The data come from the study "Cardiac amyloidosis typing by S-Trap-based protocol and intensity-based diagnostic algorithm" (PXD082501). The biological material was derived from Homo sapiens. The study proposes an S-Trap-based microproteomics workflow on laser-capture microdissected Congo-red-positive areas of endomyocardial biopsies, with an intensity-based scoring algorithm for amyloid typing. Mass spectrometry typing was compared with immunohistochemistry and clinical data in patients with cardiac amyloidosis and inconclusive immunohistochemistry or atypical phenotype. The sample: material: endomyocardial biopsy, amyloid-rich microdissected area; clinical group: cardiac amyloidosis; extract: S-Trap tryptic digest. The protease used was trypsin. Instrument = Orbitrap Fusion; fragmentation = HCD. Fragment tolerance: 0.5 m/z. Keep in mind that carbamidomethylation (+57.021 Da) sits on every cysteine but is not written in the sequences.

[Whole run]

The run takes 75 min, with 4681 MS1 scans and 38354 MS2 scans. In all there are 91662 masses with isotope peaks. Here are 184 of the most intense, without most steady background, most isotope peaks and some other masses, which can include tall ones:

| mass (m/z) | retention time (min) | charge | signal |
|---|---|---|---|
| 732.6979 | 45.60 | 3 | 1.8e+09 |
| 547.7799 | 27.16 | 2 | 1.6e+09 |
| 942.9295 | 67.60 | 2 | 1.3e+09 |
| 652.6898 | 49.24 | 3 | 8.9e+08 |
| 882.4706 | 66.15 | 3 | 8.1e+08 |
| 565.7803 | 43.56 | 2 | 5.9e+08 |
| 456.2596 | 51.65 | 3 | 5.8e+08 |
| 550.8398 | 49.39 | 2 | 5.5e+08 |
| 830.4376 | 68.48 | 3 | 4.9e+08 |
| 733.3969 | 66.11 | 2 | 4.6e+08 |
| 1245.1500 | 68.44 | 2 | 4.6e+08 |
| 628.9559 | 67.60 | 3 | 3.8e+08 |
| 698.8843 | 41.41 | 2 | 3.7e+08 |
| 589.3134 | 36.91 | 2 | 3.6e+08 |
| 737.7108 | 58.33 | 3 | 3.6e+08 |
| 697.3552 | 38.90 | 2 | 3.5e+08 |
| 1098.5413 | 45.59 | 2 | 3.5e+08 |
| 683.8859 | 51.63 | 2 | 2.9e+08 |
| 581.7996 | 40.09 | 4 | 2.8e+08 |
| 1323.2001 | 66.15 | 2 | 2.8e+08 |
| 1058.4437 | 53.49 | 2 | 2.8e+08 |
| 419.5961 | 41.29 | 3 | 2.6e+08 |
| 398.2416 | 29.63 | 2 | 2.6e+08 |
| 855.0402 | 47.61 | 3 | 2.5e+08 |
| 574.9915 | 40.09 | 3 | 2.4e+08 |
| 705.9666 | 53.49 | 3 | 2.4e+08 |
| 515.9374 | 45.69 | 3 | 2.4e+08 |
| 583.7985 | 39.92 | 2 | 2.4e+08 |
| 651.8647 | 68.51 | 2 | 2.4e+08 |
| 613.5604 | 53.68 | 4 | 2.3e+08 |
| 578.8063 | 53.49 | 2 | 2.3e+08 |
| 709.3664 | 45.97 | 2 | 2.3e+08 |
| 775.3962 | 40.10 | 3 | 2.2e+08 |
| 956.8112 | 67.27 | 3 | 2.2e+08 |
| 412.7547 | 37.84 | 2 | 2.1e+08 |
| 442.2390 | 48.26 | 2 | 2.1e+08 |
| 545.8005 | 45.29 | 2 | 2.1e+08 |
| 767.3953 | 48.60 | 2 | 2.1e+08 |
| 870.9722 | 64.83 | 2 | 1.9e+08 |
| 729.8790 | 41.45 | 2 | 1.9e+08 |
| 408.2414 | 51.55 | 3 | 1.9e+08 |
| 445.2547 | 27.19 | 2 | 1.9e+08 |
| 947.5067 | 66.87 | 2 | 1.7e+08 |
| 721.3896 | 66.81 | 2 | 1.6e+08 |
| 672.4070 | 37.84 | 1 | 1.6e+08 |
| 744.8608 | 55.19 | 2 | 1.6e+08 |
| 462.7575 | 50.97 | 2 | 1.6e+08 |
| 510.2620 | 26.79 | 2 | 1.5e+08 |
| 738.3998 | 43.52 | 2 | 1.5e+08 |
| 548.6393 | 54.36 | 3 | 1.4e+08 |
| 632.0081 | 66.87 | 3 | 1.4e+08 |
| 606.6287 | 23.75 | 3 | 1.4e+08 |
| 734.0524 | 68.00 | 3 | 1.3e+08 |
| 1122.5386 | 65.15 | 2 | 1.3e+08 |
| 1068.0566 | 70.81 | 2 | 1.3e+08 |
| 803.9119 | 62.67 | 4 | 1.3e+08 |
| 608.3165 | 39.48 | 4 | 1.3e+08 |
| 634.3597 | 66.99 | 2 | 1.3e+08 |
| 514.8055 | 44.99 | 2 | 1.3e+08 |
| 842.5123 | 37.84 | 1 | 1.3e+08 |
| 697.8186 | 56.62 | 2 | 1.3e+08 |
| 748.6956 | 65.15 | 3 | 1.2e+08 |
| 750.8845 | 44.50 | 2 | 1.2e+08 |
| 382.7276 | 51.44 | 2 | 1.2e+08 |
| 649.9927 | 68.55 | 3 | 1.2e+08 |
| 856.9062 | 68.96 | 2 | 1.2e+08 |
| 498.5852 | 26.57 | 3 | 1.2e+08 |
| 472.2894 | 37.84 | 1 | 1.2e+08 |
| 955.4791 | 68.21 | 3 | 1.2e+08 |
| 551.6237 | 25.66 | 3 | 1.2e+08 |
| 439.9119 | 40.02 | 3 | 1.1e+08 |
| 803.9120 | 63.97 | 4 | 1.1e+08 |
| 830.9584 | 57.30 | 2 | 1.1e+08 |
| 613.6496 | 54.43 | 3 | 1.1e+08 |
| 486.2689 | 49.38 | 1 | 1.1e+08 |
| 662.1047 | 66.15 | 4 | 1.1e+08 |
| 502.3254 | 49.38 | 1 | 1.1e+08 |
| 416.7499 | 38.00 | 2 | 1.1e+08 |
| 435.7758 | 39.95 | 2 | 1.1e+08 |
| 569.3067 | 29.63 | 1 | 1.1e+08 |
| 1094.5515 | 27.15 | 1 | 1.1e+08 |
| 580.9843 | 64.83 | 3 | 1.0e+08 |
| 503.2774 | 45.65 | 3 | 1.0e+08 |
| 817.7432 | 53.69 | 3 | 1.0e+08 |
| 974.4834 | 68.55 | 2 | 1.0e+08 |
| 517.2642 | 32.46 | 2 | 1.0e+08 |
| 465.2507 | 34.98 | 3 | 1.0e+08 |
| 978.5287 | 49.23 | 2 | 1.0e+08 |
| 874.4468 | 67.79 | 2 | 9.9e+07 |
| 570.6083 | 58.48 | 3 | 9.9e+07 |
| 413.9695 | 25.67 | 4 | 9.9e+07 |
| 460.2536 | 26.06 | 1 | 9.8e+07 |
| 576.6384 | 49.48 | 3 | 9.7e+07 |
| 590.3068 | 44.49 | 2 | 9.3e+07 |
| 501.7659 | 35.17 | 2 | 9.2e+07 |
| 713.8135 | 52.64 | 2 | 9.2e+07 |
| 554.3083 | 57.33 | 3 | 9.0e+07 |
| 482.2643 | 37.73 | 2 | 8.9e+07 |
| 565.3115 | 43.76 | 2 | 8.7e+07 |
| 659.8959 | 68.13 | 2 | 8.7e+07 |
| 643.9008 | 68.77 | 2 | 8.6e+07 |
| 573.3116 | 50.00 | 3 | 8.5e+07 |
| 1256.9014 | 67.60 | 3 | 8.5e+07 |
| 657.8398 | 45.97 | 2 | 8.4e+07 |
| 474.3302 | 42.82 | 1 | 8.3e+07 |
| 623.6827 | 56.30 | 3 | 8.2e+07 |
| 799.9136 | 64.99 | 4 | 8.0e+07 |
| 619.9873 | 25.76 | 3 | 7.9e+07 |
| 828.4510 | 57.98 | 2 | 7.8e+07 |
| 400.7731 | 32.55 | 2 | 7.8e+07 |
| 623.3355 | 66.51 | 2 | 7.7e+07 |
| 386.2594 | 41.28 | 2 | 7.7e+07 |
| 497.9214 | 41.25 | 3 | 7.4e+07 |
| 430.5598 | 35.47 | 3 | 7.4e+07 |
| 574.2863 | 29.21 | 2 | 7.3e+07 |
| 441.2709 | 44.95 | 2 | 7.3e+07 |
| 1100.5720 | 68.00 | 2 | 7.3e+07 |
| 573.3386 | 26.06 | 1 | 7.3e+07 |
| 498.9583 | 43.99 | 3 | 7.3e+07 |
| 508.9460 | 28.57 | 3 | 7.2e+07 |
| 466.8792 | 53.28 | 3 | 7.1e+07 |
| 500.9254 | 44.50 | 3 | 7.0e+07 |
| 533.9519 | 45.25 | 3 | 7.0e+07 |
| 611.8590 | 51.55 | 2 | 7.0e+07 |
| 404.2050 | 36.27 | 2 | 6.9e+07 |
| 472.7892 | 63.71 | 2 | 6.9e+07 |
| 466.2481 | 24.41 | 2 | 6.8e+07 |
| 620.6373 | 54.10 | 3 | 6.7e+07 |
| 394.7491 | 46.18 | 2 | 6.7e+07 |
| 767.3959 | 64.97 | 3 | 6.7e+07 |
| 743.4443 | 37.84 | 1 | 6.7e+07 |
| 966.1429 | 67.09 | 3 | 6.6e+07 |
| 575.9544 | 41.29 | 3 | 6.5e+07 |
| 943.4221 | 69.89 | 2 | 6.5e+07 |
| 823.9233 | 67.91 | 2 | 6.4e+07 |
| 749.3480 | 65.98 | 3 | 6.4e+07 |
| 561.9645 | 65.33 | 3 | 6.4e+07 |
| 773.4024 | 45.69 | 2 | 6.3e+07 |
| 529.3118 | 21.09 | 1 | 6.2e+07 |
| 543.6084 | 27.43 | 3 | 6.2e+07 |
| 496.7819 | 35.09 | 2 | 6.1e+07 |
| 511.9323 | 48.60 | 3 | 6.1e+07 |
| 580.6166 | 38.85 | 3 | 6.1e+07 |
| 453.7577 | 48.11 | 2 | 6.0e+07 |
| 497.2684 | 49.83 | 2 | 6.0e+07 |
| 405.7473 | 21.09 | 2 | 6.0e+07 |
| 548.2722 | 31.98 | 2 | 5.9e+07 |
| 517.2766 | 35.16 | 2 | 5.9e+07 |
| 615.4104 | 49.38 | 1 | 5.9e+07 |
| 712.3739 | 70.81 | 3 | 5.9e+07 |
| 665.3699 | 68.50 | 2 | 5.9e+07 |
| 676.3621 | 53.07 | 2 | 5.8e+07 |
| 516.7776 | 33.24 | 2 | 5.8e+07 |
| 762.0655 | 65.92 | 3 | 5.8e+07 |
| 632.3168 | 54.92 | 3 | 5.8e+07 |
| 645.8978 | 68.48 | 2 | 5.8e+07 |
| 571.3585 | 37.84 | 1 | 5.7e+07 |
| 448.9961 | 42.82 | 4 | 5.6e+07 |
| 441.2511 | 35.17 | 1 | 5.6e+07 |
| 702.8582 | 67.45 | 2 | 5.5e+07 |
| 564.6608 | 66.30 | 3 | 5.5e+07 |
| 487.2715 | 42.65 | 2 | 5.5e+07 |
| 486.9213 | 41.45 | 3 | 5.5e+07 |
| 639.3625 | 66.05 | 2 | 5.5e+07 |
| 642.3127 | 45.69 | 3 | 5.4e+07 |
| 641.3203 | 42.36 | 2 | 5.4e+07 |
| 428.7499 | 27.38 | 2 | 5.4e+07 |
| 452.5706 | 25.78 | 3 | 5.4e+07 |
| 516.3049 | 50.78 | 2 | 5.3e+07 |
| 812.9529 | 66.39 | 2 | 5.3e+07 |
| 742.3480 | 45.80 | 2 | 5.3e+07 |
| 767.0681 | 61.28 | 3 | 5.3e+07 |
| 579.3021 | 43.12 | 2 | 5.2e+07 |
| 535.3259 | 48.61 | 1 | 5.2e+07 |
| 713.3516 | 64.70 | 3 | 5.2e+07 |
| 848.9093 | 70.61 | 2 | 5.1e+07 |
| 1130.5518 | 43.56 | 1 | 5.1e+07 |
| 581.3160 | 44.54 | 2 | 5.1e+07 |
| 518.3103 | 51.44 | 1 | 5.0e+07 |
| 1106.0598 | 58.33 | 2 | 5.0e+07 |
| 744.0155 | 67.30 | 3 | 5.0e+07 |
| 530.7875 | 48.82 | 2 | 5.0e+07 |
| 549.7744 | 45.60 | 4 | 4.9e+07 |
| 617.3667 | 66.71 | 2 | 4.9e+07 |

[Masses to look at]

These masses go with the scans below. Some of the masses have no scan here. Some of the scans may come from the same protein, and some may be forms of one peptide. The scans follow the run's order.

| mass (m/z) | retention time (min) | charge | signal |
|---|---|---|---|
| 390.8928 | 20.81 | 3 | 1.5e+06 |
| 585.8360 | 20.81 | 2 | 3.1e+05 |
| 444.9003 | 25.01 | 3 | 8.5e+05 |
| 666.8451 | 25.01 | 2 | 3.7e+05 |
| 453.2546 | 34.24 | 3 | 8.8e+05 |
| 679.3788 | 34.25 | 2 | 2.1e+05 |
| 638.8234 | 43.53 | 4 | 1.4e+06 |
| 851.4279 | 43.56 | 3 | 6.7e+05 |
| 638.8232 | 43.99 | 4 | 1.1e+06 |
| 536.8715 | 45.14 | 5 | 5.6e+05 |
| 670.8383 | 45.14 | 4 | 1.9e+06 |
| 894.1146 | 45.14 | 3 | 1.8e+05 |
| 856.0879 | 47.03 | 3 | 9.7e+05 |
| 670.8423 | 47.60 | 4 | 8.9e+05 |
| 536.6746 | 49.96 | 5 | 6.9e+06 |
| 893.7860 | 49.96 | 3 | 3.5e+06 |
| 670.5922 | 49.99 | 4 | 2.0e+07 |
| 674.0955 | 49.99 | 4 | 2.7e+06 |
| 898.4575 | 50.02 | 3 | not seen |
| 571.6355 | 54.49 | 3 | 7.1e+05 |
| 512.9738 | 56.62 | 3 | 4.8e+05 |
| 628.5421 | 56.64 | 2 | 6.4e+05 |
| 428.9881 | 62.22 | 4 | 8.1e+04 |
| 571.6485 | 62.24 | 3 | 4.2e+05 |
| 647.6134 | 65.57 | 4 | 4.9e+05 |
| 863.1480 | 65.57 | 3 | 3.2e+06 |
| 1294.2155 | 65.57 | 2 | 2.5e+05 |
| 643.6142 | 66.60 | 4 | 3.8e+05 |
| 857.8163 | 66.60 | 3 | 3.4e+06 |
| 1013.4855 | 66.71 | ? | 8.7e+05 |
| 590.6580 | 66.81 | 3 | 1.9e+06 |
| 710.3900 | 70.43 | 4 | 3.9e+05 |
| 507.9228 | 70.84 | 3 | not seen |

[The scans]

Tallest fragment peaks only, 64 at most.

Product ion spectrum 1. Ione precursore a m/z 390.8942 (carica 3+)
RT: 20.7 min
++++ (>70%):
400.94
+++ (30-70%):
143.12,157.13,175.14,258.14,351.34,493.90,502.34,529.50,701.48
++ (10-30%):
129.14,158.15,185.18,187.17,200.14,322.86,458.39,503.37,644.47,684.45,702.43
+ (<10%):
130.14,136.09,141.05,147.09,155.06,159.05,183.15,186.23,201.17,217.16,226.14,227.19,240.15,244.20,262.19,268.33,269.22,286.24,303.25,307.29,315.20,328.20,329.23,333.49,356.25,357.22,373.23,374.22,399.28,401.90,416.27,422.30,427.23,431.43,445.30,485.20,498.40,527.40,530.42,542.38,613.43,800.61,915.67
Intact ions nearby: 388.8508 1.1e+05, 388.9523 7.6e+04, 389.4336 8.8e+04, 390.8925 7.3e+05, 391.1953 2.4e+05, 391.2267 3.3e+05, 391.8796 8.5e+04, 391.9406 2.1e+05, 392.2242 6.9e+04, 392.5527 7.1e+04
Top hit: LAADVGK[+14.0157]GAAQR, fairly confident, 90%
Fragment ions: 400.94 -> y8²⁺, 502.34 -> y5, 351.34 -> y7²⁺, 701.48 -> y7, 157.13 -> y1-H2O or a2, 175.14 -> y1, 493.90 -> y10²⁺, 529.50 -> y11²⁺, 322.86 -> y6²⁺, 458.39 -> y9²⁺, 185.18 -> b2, 702.43 -> y7 13C, 644.47 -> y6, 503.37 -> y5 13C, 684.45 -> y7-NH3, 445.30 -> y4, 286.24 -> y2-NH3, 374.22 -> y3, 800.61 -> y8, 915.67 -> y9, 399.28 -> b9²⁺, 527.40 -> b6, 356.25 -> y3-H2O, 303.25 -> y2

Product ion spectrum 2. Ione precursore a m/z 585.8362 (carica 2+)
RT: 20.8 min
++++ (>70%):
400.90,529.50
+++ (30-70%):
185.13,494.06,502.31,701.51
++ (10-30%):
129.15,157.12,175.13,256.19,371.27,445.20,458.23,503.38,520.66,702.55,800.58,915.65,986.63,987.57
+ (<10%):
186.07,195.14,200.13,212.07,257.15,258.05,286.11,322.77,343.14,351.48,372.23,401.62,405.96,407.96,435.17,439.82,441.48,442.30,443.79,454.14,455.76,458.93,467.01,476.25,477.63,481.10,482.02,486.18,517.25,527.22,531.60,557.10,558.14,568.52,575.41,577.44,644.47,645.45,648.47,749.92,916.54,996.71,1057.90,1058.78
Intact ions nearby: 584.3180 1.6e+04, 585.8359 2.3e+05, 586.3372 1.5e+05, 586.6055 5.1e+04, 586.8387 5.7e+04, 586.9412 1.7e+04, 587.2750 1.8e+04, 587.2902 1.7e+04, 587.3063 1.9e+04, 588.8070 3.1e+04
The same neutral mass as scan 1, in a different charge state and at about the same time. Shared peaks include scan 1's y7, y7²⁺, y8, y8²⁺, y9, y9²⁺, y10²⁺ and y11²⁺.
Top hit: LAADVGK[+14.0157]GAAQR, fairly confident, 90%
Fragment ions: 400.90 -> y8²⁺, 529.50 -> y11²⁺, 494.06 -> y10²⁺, 701.51 -> y7, 185.13 -> b2, 502.31 -> y5, 458.23 -> y9²⁺, 157.12 -> y1-H2O or a2, 175.13 -> y1, 702.55 -> y7 13C, 986.63 -> y10, 371.27 -> b4, 800.58 -> y8, 915.65 -> y9, 256.19 -> b3, 987.57 -> y10 13C, 445.20 -> y4, 351.48 -> y7²⁺, 322.77 -> y6²⁺, 644.47 -> y6, 916.54 -> y9 13C, 442.30 -> a5, 996.71 -> b11, 527.22 -> b6, 286.11 -> y2-NH3

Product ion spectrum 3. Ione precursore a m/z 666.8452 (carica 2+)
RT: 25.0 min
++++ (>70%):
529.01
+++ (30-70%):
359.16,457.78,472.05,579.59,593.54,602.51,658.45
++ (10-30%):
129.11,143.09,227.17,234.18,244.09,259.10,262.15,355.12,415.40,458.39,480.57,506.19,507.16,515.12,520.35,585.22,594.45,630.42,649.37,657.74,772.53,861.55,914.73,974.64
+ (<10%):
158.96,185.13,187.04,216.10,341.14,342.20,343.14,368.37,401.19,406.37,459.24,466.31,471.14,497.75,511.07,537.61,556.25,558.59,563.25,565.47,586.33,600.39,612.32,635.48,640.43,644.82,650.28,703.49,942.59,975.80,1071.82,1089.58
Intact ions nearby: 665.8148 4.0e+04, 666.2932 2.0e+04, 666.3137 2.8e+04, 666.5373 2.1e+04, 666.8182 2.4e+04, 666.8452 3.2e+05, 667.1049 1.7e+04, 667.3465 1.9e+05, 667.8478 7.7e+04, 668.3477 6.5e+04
Top hit: SRDIGTK[+14.0157]GLNEE, fairly confident, 90%
Fragment ions: 529.01 -> b10²⁺ or b5, 593.54 -> b11²⁺, 472.05 -> b4 or b9²⁺, 359.16 -> b3, 415.40 -> b8²⁺, 772.53 -> b7, 227.17 -> b2-NH3, 974.64 -> y9, 244.09 -> b2, 259.10 -> y2-H2O, 861.55 -> y8, 657.74 -> p-H2O²⁺, 630.42 -> b6, 942.59 -> b9, 341.14 -> b3-H2O, 511.07 -> b5-H2O, 1089.58 -> y10, 703.49 -> y6, 612.32 -> b6-H2O, 975.80 -> y9 13C, 216.10 -> a2

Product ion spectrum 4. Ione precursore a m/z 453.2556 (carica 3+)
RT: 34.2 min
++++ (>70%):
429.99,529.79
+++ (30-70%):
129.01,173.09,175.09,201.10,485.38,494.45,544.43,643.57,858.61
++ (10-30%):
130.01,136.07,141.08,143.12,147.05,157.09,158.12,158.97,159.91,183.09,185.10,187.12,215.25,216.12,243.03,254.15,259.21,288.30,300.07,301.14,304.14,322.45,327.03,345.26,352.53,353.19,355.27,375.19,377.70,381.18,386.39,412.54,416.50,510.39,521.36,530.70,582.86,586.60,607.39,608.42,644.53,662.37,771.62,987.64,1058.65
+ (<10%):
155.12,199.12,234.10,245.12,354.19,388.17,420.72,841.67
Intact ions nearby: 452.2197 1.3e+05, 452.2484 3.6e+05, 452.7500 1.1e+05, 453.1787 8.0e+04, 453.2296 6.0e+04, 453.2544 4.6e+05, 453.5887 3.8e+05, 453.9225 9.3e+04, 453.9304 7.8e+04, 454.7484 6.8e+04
Top hit: ADIAESQVNK[+14.0157]LR, leaning, 65%; or anything else, doubtful, 35%
Fragment ions: 529.79 -> y9²⁺, 429.99 -> y7²⁺, 858.61 -> y7, 175.09 -> y1, 485.38 -> y8-H2O²⁺, 494.45 -> y8²⁺, 544.43 -> y4, 643.57 -> y5, 771.62 -> y6, 187.12 -> b2, 1058.65 -> y9, 386.39 -> y6²⁺, 987.64 -> y8, 322.45 -> y5²⁺, 586.60 -> y10²⁺, 288.30 -> y2

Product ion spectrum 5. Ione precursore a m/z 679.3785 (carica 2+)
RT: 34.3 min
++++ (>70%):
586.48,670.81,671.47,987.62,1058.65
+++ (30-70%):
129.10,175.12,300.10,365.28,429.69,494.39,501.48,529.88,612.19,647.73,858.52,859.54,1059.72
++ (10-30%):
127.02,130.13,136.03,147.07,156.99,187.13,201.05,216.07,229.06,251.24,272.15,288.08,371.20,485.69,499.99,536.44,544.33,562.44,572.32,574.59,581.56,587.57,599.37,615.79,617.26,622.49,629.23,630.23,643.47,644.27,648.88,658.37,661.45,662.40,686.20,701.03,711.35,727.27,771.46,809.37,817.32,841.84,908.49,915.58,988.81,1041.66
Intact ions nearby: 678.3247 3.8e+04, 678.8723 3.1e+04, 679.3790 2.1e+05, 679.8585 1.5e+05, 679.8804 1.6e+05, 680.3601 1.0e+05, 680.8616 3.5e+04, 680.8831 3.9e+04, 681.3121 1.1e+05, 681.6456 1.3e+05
Top hit: ADIAESQVNK[+14.0157]LR, fairly confident, 85%; or anything else, doubtful, 15%
Fragment ions: 586.48 -> y10²⁺, 987.62 -> y8, 670.81 -> p-H2O²⁺, 1058.65 -> y9, 858.52 -> y7, 300.10 -> b3, 175.12 -> y1, 529.88 -> y9²⁺, 1059.72 -> y9 13C, 429.69 -> y7²⁺, 494.39 -> y8²⁺, 544.33 -> y4, 187.13 -> b2, 643.47 -> y5, 988.81 -> y8 13C, 371.20 -> b4, 288.08 -> y2, 272.15 -> a3, 771.46 -> y6

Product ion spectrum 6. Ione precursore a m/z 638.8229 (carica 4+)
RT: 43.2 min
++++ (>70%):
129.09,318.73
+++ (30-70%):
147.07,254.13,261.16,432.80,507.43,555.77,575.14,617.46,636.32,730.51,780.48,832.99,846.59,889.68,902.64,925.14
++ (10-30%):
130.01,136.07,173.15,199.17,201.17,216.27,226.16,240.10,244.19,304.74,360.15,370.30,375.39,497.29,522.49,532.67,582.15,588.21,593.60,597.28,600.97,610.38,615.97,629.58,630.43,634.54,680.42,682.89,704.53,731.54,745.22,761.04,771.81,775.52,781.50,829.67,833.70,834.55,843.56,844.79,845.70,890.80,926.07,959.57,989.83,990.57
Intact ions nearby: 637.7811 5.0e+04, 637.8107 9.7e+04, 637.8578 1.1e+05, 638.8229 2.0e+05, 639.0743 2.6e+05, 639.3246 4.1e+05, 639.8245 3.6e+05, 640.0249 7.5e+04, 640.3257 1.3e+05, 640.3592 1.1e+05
Top hit: K[+14.0157]VQHELDEAEERADIAESQVNK, leaning, 70%; or anything else, doubtful, 30%
Fragment ions: 318.73 -> b5²⁺, 129.09 -> y1-H2O, 902.64 -> y16²⁺, 636.32 -> b5, 432.80 -> b7²⁺, 832.99 -> b14²⁺, 261.16 -> y2, 555.77 -> b14³⁺, 889.68 -> b15²⁺, 147.07 -> y1, 575.14 -> y5, 925.14 -> b16²⁺, 254.13 -> b4²⁺, 780.48 -> y14²⁺, 497.29 -> b8²⁺ or y13³⁺, 597.28 -> b10²⁺, 532.67 -> b9²⁺, 360.15 -> y3, 375.39 -> b6²⁺, 775.52 -> b13²⁺, 634.54 -> p-H2O⁴⁺, 615.97 -> y11²⁺, 370.30 -> b3, 680.42 -> y12²⁺

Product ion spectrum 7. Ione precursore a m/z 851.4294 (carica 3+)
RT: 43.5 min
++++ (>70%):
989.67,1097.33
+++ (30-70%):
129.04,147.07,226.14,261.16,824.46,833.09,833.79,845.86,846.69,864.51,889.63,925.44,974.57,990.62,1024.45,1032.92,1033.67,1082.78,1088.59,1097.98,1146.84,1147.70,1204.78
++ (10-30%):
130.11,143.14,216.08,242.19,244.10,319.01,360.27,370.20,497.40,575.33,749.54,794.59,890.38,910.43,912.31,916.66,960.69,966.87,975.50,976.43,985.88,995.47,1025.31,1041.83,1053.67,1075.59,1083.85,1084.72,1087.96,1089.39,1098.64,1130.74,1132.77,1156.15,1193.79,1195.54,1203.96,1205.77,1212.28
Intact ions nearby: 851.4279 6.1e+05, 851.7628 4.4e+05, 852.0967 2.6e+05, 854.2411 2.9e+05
Top hit: K[+14.0157]VQHELDEAEERADIAESQVNK, fairly confident, 85%; or anything else, doubtful, 15%
Fragment ions: 1097.33 -> b19²⁺, 989.67 -> b17²⁺, 925.44 -> b16²⁺, 261.16 -> y2, 129.04 -> y1-H2O, 1032.92 -> b18²⁺, 147.07 -> y1, 833.09 -> b14²⁺, 1146.84 -> b20²⁺, 889.63 -> b15²⁺, 864.51 -> b7, 497.40 -> b8²⁺, 1203.96 -> b21²⁺, 244.10 -> y2-NH3, 360.27 -> y3, 575.33 -> y5, 370.20 -> b3, 1156.15 -> y20²⁺, 749.54 -> b6, 242.19 -> b2, 319.01 -> b5²⁺

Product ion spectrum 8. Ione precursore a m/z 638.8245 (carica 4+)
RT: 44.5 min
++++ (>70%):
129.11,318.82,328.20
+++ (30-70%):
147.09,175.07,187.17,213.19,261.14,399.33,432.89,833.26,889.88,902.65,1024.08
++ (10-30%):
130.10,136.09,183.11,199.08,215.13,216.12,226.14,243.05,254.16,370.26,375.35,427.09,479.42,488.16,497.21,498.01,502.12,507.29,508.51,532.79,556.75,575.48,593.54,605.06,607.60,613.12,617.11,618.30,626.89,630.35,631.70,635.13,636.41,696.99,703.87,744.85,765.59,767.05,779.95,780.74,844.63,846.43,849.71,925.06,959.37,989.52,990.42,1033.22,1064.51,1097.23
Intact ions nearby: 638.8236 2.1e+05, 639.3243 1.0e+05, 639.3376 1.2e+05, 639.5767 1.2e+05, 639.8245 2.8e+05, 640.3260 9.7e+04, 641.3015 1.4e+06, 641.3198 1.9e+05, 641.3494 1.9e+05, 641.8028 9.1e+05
Same neutral mass as scan 7, in a different charge state. The peaks in common include scan 7's b14²⁺, b15²⁺, b16²⁺, b17²⁺, b18²⁺, b19²⁺, y1 and y2.
Top hit: K[+14.0157]VQHELDEAEERADIAESQVNK, leaning, 70%; or anything else, doubtful, 30%
Fragment ions: 318.82 -> b5²⁺, 129.11 -> y1-H2O, 889.88 -> b15²⁺, 833.26 -> b14²⁺, 432.89 -> b7²⁺, 261.14 -> y2, 902.65 -> y16²⁺, 147.09 -> y1, 507.29 -> b4, 1033.22 -> b18²⁺, 375.35 -> b6²⁺, 925.06 -> b16²⁺, 636.41 -> b5, 254.16 -> b4²⁺, 846.43 -> b7-H2O, 1097.23 -> b19²⁺, 370.26 -> b3, 744.85 -> y13²⁺, 989.52 -> b17²⁺, 1064.51 -> b9, 532.79 -> b9²⁺, 497.21 -> b8²⁺ or y13³⁺

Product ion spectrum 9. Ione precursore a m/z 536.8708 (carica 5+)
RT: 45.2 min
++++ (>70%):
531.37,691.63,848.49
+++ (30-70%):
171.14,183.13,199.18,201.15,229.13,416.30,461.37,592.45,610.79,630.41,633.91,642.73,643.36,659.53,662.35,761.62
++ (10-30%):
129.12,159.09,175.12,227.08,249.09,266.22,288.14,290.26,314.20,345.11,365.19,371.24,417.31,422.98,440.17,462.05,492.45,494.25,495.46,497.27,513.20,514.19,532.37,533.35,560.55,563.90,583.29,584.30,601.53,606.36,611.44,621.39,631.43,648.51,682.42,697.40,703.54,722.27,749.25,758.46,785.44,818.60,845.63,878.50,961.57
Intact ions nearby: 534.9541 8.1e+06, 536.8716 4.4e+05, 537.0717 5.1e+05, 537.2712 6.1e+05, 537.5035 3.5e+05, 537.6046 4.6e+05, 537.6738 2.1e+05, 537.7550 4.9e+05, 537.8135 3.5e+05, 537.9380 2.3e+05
Top hit: VQHELDEAEERADIAESQVN[+0.9840]KLR, fairly confident, 90%
Fragment ions: 531.37 -> y4, 416.30 -> y3, 183.13 -> b3²⁺, 610.79 -> y16³⁺, 761.62 -> b13²⁺, 630.41 -> y5, 532.37 -> y4 13C, 175.12 -> y1, 462.05 -> b8²⁺, 494.25 -> b4, 722.27 -> b6, 845.63 -> y7, 266.22 -> y4²⁺, 417.31 -> y3 13C, 758.46 -> y6, 818.60 -> b14²⁺ or y21³⁺, 288.14 -> y2, 365.19 -> b3

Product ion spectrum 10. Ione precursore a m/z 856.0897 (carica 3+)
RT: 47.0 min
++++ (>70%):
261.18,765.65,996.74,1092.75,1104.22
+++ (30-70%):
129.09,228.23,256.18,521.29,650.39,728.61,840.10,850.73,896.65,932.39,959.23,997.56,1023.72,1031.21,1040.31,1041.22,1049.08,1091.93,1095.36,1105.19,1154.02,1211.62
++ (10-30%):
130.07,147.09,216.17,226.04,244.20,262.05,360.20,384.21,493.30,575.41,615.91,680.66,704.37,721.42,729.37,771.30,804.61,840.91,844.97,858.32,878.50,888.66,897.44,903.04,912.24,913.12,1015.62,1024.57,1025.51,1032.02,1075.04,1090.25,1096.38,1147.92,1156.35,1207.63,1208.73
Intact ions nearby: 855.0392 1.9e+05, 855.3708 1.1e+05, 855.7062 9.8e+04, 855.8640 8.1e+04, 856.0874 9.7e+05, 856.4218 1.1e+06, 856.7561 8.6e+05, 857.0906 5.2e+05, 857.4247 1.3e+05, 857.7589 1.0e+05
Top hit: K[+27.9949]VQHELDEAEERADIAESQVNK, doubtful, 35%; or [+27.9949]-KVQHELDEAEERADIAESQVNK, doubtful, 35%; or anything else, doubtful, 30%
The doubt is over which residue is modified.
Fragment ions for the leading candidate: 996.74 -> b17²⁺, 261.18 -> y2, 1104.22 -> b19²⁺, 228.23 -> a2, 129.09 -> a1 or y1-H2O, 932.39 -> b16²⁺, 1023.72 -> y18²⁺, 896.65 -> b15²⁺, 1154.02 -> b20²⁺, 840.10 -> b14²⁺, 1040.31 -> b18²⁺, 959.23 -> y17²⁺, 1091.93 -> y19²⁺, 521.29 -> b4, 650.39 -> b5, 728.61 -> y19³⁺, 256.18 -> b2, 680.66 -> y12²⁺, 844.97 -> y15²⁺, 147.09 -> y1, 384.21 -> b3, 888.66 -> y8, 244.20 -> y2-NH3, 771.30 -> y20³⁺ or y14-H2O²⁺, 615.91 -> y11²⁺, 878.50 -> b7, 1156.35 -> y20²⁺, 575.41 -> y5, 1207.63 -> b10, 360.20 -> y3, 704.37 -> y6

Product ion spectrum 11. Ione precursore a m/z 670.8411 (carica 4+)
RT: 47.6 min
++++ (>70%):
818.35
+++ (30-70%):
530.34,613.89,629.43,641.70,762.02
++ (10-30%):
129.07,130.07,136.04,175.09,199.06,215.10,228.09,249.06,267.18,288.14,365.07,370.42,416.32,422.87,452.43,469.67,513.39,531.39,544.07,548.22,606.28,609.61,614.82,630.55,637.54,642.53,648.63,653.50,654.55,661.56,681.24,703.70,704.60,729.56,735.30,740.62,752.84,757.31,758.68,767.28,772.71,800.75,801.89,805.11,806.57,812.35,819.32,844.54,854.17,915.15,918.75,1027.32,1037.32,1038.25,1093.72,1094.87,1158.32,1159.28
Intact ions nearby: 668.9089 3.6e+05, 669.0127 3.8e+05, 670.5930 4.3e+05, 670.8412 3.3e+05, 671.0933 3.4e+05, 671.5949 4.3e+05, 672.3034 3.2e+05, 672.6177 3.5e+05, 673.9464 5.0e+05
Top hit: VQHELDEAEERADIAESQVNKLR picked at isotope +1, fairly confident, 90%
Fragment ions: 818.35 -> b14²⁺ or y21³⁺, 641.70 -> b17³⁺, 762.02 -> b13²⁺, 530.34 -> y4, 629.43 -> y5, 175.09 -> y1, 1093.72 -> y19²⁺, 1158.32 -> y20²⁺, 365.07 -> b3, 772.71 -> y20³⁺, 704.60 -> b12²⁺, 653.50 -> y17³⁺, 288.14 -> y2, 422.87 -> y7²⁺, 854.17 -> b15²⁺, 729.56 -> y19³⁺, 416.32 -> y3, 844.54 -> y7, 1037.32 -> y18²⁺, 915.15 -> y16²⁺, 918.75 -> b16²⁺, 228.09 -> b2, 757.31 -> y6

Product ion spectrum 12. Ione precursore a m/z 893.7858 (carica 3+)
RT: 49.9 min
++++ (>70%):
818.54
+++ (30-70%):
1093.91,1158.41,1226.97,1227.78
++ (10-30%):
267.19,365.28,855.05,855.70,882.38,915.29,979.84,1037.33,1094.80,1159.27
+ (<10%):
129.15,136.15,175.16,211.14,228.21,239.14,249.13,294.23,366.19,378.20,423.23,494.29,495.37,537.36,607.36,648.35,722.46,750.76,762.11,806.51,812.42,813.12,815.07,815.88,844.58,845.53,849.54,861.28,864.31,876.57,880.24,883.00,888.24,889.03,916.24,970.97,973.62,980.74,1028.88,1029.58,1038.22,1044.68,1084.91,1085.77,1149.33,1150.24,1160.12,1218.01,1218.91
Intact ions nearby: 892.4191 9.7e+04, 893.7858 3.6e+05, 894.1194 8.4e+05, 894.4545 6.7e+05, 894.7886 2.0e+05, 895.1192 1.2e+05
Against scan 9, the neutral mass is about 0.98 Da lighter. Recurring here: that scan's b3, b4, b6, b13²⁺ and y1.
Top hit: VQHELDEAEERADIAESQVNKLR, confident, 99%
Fragment ions: 818.54 -> b14²⁺, 1158.41 -> y20²⁺, 1226.97 -> y21²⁺, 1093.91 -> y19²⁺, 1037.33 -> y18²⁺, 979.84 -> y17²⁺, 855.05 -> y22-H2O³⁺, 365.28 -> b3, 915.29 -> y16²⁺, 1149.33 -> y20-H2O²⁺, 888.24 -> p-H2O³⁺, 815.07 -> y14²⁺, 228.21 -> b2, 494.29 -> b4, 175.16 -> y1, 844.58 -> y7, 211.14 -> b2-NH3, 750.76 -> y13²⁺, 1044.68 -> y9, 762.11 -> b13²⁺, 366.19 -> b3 13C, 722.46 -> b6, 973.62 -> y8, 607.36 -> b5, 845.53 -> y7 13C

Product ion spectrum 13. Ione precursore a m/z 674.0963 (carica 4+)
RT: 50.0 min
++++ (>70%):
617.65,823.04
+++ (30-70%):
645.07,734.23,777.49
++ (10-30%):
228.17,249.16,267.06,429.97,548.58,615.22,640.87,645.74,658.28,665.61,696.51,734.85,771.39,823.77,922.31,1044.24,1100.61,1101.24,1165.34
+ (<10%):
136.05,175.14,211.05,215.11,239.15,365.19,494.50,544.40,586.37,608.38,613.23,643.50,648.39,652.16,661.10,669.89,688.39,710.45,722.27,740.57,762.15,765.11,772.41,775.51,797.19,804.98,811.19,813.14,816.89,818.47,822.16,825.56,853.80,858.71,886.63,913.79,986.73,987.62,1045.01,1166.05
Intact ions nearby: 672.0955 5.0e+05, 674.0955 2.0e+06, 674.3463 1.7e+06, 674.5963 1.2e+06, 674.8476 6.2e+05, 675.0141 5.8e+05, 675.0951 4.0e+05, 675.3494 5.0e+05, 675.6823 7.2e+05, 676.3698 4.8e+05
Against scan 12, this peptide measures about 14.02 Da heavier. The peaks in common include scan 12's b2, b3, b6, b14²⁺ and y1. Moved by the same mass, divided by the ion's charge: scan 12's y8 to 987.62, y14²⁺ to 822.16, y17²⁺ to 986.73, y18²⁺ to 1044.24, y19²⁺ to 1100.61.
Top hit: VQHELDEAEERADIAESQVNK[+14.0157]LR, fairly confident, 85%; or anything else, doubtful, 15%
Fragment ions: 823.04 -> y21³⁺, 777.49 -> y20³⁺, 734.23 -> y19³⁺, 658.28 -> y17³⁺, 771.39 -> y6, 548.58 -> y14³⁺, 696.51 -> y18³⁺, 1044.24 -> y18²⁺, 1100.61 -> y19²⁺, 615.22 -> y16³⁺, 1165.34 -> y20²⁺, 228.17 -> b2, 922.31 -> b8, 544.40 -> y4, 987.62 -> y8, 986.73 -> y17²⁺, 175.14 -> y1, 818.47 -> b14²⁺, 365.19 -> b3, 886.63 -> y15²⁺, 211.05 -> b2-NH3, 822.16 -> y14²⁺, 643.50 -> y5, 853.80 -> b15²⁺, 772.41 -> y6 13C, 586.37 -> y10²⁺, 722.27 -> b6

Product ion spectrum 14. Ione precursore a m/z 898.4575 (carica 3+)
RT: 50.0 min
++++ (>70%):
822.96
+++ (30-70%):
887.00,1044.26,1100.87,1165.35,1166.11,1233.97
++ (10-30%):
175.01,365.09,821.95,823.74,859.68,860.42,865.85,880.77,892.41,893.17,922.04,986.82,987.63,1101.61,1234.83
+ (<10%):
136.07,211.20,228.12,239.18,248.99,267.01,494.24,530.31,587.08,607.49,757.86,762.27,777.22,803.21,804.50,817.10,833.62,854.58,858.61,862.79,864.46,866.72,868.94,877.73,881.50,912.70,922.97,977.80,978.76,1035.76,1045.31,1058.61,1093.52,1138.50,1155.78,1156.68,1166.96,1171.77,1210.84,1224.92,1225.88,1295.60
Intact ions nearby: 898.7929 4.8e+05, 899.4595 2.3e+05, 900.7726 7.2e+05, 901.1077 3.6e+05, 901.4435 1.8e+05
The same neutral mass as scan 13, in a different charge state and at about the same time. Shared peaks include that scan's y1, y14²⁺, y17²⁺, y18²⁺, y19²⁺, y20²⁺, y20³⁺ and y21³⁺.
Top hit: VQHELDEAEERADIAESQVNK[+14.0157]LR, tentative, 55%; or VQHELDEAEERADIAE[+14.0157]SQVNKLR, doubtful, 10%; or anything else, doubtful, 35%
The doubt is over which residue is modified.
Fragment ions for the leading candidate: 822.96 -> y21³⁺, 1165.35 -> y20²⁺, 1100.87 -> y19²⁺, 1233.97 -> y21²⁺, 1044.26 -> y18²⁺, 986.82 -> y17²⁺, 922.04 -> y16²⁺, 821.95 -> y14²⁺, 892.41 -> p-H2O³⁺, 175.01 -> y1, 365.09 -> b3, 228.12 -> b2, 494.24 -> b4, 762.27 -> b13²⁺, 1171.77 -> y10, 211.20 -> b2-NH3, 858.61 -> y7, 1058.61 -> y9, 777.22 -> y20³⁺

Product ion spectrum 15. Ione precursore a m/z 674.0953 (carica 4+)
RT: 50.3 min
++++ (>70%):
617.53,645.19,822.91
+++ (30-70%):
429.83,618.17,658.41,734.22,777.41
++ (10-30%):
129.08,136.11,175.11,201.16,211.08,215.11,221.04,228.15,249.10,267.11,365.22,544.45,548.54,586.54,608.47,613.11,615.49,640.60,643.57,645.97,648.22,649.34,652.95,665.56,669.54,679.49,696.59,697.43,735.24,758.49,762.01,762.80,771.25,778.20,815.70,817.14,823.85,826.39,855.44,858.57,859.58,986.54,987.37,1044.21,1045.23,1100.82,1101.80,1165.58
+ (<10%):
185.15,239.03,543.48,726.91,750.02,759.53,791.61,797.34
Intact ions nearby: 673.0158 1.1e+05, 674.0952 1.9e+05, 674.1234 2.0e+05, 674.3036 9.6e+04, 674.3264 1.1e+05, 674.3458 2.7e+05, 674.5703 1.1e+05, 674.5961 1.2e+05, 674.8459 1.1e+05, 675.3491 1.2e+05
The same precursor as scan 13 and at about the same time. Shared peaks include scan 13's y17²⁺, y17³⁺, y18²⁺, y18³⁺, y19²⁺, y19³⁺, y20³⁺ and y21³⁺.
Top hit: VQHELDEAEERADIAESQVNK[+14.0157]LR, leaning, 80%; or anything else, doubtful, 20%
Fragment ions: 822.91 -> y21³⁺, 777.41 -> y20³⁺, 734.22 -> y19³⁺, 658.41 -> y17³⁺, 429.83 -> y11³⁺ or y7²⁺, 1100.82 -> y19²⁺, 1044.21 -> y18²⁺, 771.25 -> y6, 175.11 -> y1, 696.59 -> y18³⁺, 643.57 -> y5 or y11²⁺, 544.45 -> y4, 548.54 -> y14³⁺, 987.37 -> y8, 858.57 -> y7, 365.22 -> b3, 762.01 -> b13²⁺, 586.54 -> y10²⁺, 228.15 -> b2, 211.08 -> b2-NH3, 679.49 -> y12²⁺, 986.54 -> y17²⁺, 669.54 -> p-H2O⁴⁺

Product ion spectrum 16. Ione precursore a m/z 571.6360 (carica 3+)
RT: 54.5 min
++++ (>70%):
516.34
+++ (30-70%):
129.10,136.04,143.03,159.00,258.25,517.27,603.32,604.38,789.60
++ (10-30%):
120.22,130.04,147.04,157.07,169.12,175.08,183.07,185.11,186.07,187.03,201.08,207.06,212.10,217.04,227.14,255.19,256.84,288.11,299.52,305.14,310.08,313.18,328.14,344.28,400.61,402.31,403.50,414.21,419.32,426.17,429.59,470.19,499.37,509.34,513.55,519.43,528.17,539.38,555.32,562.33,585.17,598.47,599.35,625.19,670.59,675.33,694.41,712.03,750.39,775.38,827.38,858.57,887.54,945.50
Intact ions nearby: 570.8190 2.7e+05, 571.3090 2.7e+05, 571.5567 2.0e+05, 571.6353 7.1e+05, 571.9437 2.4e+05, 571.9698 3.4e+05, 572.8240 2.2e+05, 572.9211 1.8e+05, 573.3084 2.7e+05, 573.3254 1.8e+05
Top hit: no confident match

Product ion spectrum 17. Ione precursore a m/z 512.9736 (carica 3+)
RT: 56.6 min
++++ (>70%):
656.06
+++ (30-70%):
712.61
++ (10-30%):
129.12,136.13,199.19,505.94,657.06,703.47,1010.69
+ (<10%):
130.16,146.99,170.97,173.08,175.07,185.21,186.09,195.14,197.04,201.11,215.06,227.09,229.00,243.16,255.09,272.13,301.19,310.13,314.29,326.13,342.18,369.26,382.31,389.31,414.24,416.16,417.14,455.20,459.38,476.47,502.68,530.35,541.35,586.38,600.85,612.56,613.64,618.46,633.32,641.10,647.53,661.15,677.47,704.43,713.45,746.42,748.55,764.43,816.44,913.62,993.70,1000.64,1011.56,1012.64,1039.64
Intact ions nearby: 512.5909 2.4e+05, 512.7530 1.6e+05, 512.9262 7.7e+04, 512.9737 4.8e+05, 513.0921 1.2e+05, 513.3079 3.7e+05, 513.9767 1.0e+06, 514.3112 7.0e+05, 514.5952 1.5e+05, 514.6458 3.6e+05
Top hit: ILSGRPPLGFLNPR, confident, 99%
Fragment ions: 656.06 -> y12²⁺, 712.61 -> y13²⁺, 199.19 -> a2, 1010.69 -> y9, 505.94 -> y9²⁺, 703.47 -> y6, 227.09 -> b2, 1011.56 -> y9 13C, 175.07 -> y1, 612.56 -> y11²⁺, 704.43 -> y6 13C, 272.13 -> y2, 913.62 -> y8, 816.44 -> y7, 314.29 -> b3

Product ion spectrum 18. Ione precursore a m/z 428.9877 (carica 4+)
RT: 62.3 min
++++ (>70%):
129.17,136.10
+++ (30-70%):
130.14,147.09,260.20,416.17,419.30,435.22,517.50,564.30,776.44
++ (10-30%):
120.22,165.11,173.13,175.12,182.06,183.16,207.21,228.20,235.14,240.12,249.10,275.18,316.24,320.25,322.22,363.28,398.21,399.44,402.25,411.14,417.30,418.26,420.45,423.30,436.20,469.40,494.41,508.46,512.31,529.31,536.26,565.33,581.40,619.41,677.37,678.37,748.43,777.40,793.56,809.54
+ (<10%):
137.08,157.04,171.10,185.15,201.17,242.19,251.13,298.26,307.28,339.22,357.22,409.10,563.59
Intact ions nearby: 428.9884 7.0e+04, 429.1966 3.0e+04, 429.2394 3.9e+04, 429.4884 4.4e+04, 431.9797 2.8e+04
Top hit: RYDEIVKEVSAYIK, confident, 99%
Fragment ions: 129.17 -> a1 or y1-H2O, 136.10 -> immonium Y, 564.30 -> b4, 435.22 -> b3, 147.09 -> y1, 260.20 -> y2, 776.44 -> b6, 517.50 -> b8²⁺, 677.37 -> b5, 494.41 -> y4, 423.30 -> y3, 536.26 -> a4, 748.43 -> a6, 581.40 -> y5, 777.40 -> b6 13C, 565.33 -> b4 13C, 678.37 -> b5 13C, 320.25 -> b2, 418.26 -> b3-NH3, 469.40 -> y8²⁺, 436.20 -> b3 13C, 809.54 -> y7, 242.19 -> y2-H2O

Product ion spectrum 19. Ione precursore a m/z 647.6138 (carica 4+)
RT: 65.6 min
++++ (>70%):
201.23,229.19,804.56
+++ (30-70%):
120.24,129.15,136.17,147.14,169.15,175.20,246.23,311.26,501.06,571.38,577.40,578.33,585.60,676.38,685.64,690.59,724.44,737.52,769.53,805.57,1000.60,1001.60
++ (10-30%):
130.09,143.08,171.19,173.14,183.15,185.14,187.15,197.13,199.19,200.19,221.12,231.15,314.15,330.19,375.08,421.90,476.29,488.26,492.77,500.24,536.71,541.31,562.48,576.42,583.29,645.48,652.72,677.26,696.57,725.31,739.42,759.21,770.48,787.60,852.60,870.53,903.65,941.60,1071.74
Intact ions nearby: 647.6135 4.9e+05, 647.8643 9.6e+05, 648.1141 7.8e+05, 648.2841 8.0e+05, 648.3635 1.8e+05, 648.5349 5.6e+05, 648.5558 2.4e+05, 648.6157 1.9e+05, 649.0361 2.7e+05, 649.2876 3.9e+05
Top hit: VETGILRPGM[+15.9949]VVTFAPVNITTEVK, confident, 99%
Fragment ions: 201.23 -> a2, 804.56 -> y7, 229.19 -> b2, 577.40 -> y5, 1000.60 -> y9, 501.06 -> y9²⁺, 120.24 -> immonium F, 129.15 -> y1-H2O, 805.57 -> y7 13C, 585.60 -> b11²⁺, 246.23 -> y2, 1001.60 -> y9 13C, 685.64 -> b13²⁺, 769.53 -> b7, 690.59 -> y6, 578.33 -> y5 13C, 147.14 -> y1, 852.60 -> y16-H2O²⁺, 476.29 -> y4, 759.21 -> b14²⁺, 903.65 -> y8, 1071.74 -> y10, 330.19 -> b3, 500.24 -> b5

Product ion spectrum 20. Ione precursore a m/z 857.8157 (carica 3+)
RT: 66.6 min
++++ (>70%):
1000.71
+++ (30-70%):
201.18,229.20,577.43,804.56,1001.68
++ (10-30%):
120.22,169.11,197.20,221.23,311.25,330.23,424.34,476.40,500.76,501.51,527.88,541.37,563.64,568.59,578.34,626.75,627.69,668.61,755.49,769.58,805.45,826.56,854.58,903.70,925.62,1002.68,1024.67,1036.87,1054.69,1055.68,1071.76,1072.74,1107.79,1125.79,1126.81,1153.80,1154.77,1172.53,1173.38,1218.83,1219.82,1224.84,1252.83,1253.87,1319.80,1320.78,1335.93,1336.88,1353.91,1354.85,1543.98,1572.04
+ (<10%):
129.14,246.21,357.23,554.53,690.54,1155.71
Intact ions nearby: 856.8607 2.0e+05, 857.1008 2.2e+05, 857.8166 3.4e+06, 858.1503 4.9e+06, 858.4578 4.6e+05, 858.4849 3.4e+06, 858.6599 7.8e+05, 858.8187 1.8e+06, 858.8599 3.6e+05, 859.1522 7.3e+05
Against scan 19, the neutral mass is about 16.00 Da lighter. The peaks in common include scan 19's y2, y4, y5, y6, y7, y8, y9 and y10.
Top hit: VETGILRPGMVVTFAPVNITTEVK, confident, 99%
Fragment ions: 1000.71 -> y9, 1001.68 -> y9 13C, 201.18 -> a2, 229.20 -> b2, 577.43 -> y5, 804.56 -> y7, 1172.53 -> y22²⁺, 1071.76 -> y10, 1153.80 -> b11, 1054.69 -> b10, 769.58 -> b7, 1072.74 -> y10 13C, 1125.79 -> a11, 1154.77 -> b11 13C, 1252.83 -> b12, 1218.83 -> y11, 1320.78 -> y12 13C, 120.22 -> immonium F, 1319.80 -> y12, 1353.91 -> b13, 805.45 -> y7 13C, 1055.68 -> b10 13C, 1219.82 -> y11 13C, 1572.04 -> b15, 578.34 -> y5 13C, 1253.87 -> b12 13C, 668.61 -> b13-H2O²⁺, 527.88 -> b10²⁺, 330.23 -> b3, 903.70 -> y8, 1036.87 -> y19²⁺, 476.40 -> y4, 1354.85 -> b13 13C, 246.21 -> y2, 690.54 -> y6, 129.14 -> y1-H2O

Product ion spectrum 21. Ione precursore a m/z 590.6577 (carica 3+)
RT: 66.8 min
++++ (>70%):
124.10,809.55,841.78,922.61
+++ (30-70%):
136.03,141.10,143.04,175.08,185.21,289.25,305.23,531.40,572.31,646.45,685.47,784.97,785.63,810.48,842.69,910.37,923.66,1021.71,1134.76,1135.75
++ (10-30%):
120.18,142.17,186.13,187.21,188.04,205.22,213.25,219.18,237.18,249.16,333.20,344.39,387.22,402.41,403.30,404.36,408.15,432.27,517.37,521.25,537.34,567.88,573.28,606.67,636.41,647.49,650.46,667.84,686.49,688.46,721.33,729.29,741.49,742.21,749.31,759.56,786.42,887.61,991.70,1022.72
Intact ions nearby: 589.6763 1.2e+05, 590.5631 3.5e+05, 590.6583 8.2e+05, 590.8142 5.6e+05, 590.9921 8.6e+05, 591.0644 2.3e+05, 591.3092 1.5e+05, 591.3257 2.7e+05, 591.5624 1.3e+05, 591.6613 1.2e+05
Top hit: GM[+15.9949]GGAFVLVLYDEIKK[+14.0157], tentative, 50%; or GM[+15.9949]GGAFVLVLYDEIK[+14.0157]K, doubtful, 25%; or GM[+15.9949]GGAFVLVLYDELK[+14.0157]K, doubtful, 15%
Fragment ions for the leading candidate: 922.61 -> y7, 809.55 -> y6, 1021.71 -> y8, 136.03 -> immonium Y, 1134.76 -> y9, 923.66 -> y7 13C, 531.40 -> y4, 646.45 -> y5, 289.25 -> y2, 810.48 -> y6 13C, 1135.75 -> y9 13C, 187.21 -> b2-H2O, 205.22 -> b2, 402.41 -> y3, 537.34 -> b6, 120.18 -> immonium F, 749.31 -> b8, 636.41 -> b7, 1022.72 -> y8 13C, 647.49 -> y5 13C, 567.88 -> y9²⁺, 741.49 -> b14²⁺

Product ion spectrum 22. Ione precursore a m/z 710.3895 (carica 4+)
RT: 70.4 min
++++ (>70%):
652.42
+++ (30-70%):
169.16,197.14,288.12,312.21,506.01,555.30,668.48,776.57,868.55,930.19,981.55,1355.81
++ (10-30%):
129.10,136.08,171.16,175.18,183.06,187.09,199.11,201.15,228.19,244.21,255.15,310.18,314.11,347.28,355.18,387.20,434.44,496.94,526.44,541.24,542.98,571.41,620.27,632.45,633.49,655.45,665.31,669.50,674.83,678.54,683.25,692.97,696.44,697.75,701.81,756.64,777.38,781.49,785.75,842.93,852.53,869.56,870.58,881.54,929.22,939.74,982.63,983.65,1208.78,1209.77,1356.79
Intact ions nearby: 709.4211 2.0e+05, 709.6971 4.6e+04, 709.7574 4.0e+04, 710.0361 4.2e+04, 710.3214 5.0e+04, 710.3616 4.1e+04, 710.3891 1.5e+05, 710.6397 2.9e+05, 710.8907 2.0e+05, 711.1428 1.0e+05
Top hit: VPIPW[+3.9949]VSGTSASTPVFGGILSLINEHR, leaning, 80%; or anything else, doubtful, 20%
Fragment ions: 169.16 -> a2, 197.14 -> b2, 868.55 -> y7, 555.30 -> y4, 776.57 -> y14²⁺, 668.48 -> y5, 1355.81 -> y12, 981.55 -> y8, 312.21 -> y2, 678.54 -> y12²⁺ or b6-H2O, 1356.79 -> y12 13C, 1208.78 -> y11, 175.18 -> y1, 870.58 -> y16²⁺, 869.56 -> y7 13C, 982.63 -> y8 13C, 310.18 -> b3, 781.49 -> y6, 696.44 -> b6, 633.49 -> y18³⁺, 692.97 -> b14²⁺, 881.54 -> y25³⁺

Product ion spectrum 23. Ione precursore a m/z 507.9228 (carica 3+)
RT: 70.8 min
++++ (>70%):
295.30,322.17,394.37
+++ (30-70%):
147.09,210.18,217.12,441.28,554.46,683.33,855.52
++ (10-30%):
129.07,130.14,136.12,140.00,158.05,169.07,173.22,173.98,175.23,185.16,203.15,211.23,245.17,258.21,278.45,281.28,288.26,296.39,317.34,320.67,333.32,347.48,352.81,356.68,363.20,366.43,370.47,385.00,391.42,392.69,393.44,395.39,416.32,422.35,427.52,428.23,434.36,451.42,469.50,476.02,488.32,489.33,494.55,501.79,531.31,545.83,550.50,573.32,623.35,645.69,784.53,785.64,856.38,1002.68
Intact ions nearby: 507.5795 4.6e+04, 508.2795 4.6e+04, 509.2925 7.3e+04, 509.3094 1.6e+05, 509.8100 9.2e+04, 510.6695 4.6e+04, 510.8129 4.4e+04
Top hit: QEKETELELQM[+15.9949]K, doubtful, 35%; or anything else, leaning, 65%
Fragment ions: 147.09 -> y1, 129.07 -> y1-H2O, 422.35 -> y3 or y10³⁺, 258.21 -> b2 or b4²⁺, 494.55 -> b8²⁺

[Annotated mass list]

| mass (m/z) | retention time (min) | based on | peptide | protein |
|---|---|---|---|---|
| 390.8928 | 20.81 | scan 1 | LAADVGK[+14.0157]GAAQR | SLC25A4 |
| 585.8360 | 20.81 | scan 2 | LAADVGK[+14.0157]GAAQR | SLC25A4 |
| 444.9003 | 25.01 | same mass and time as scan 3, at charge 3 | SRDIGTK[+14.0157]GLNEE | MYH7 |
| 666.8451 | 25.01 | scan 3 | SRDIGTK[+14.0157]GLNEE | MYH7 |
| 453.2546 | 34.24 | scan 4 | ADIAESQVNK[+14.0157]LR (uncertain) | MYH7 (or a close relative), if the peptide is right |
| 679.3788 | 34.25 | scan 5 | ADIAESQVNK[+14.0157]LR | MYH7 (or a close relative) |
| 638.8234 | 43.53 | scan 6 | K[+14.0157]VQHELDEAEERADIAESQVNK (uncertain) | MYH7 (or a close relative), if the peptide is right |
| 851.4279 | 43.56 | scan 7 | K[+14.0157]VQHELDEAEERADIAESQVNK | MYH7 (or a close relative) |
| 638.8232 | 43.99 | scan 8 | K[+14.0157]VQHELDEAEERADIAESQVNK (uncertain) | MYH7 (or a close relative), if the peptide is right |
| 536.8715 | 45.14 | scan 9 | VQHELDEAEERADIAESQVN[+0.9840]KLR | MYH7 (or a close relative) |
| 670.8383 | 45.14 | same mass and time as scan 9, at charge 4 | VQHELDEAEERADIAESQVN[+0.9840]KLR | MYH7 (or a close relative) |
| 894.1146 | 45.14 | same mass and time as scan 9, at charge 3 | VQHELDEAEERADIAESQVN[+0.9840]KLR | MYH7 (or a close relative) |
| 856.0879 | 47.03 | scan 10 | K[+27.9949]VQHELDEAEERADIAESQVNK (only a guess) | MYH7 (or a close relative), if the peptide is right |
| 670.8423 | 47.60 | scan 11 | VQHELDEAEERADIAESQVNKLR picked at isotope +1 | MYH7 (or a close relative) |
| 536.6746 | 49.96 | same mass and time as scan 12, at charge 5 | VQHELDEAEERADIAESQVNKLR | MYH7 (or a close relative) |
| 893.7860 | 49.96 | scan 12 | VQHELDEAEERADIAESQVNKLR | MYH7 (or a close relative) |
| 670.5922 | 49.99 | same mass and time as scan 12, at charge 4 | VQHELDEAEERADIAESQVNKLR | MYH7 (or a close relative) |
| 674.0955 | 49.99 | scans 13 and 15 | VQHELDEAEERADIAESQVNK[+14.0157]LR | MYH7 (or a close relative) |
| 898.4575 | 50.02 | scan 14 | VQHELDEAEERADIAESQVNK[+14.0157]LR (uncertain) | MYH7 (or a close relative), if the peptide is right |
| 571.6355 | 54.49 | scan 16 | unassigned | - |
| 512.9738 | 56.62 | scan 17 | ILSGRPPLGFLNPR | TPP1 |
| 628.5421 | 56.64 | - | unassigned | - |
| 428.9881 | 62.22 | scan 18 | RYDEIVKEVSAYIK | EEF1A2 |
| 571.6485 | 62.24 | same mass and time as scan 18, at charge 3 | RYDEIVKEVSAYIK | EEF1A2 |
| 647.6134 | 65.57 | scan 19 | VETGILRPGM[+15.9949]VVTFAPVNITTEVK | EEF1A2 |
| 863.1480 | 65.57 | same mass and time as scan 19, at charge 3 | VETGILRPGM[+15.9949]VVTFAPVNITTEVK | EEF1A2 |
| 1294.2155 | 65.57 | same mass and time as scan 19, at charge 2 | VETGILRPGM[+15.9949]VVTFAPVNITTEVK | EEF1A2 |
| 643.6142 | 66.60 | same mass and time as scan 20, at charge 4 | VETGILRPGMVVTFAPVNITTEVK | EEF1A2 |
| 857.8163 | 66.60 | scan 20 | VETGILRPGMVVTFAPVNITTEVK | EEF1A2 |
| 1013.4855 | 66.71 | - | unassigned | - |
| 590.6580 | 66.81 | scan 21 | GM[+15.9949]GGAFVLVLYDEIKK[+14.0157] (site uncertain) | SLC25A4 (or a close relative) |
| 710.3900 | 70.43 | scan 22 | VPIPW[+3.9949]VSGTSASTPVFGGILSLINEHR (uncertain) | TPP1, if the peptide is right |
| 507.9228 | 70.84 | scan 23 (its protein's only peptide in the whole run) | QEKETELELQM[+15.9949]K (only a guess) | WDR75, if the peptide is right (rests on one peptide) |

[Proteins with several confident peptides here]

- Scans 1, 2 and 21: 2 peptides of ADP/ATP translocase 1 (SLC25A4, P12235). These scans cover residues 141-152 and 281-296 of its 298 residues. 1 of the peptides could also come from a close relative.
- Scans 3, 5, 7, 9, 11, 12 and 13: 4 peptides of Myosin-7 (MYH7, P12883). These scans cover residues 1898-1921 and 1924-1935 of its 1935 residues. 3 of the peptides could also come from a close relative. Scans 4, 6, 8, 10, 14 and 15 may belong here too.
- Scans 18, 19 and 20: 2 peptides of Elongation factor 1-alpha 2 (EEF1A2, Q05639). These scans cover residues 166-179 and 267-290 of its 463 residues.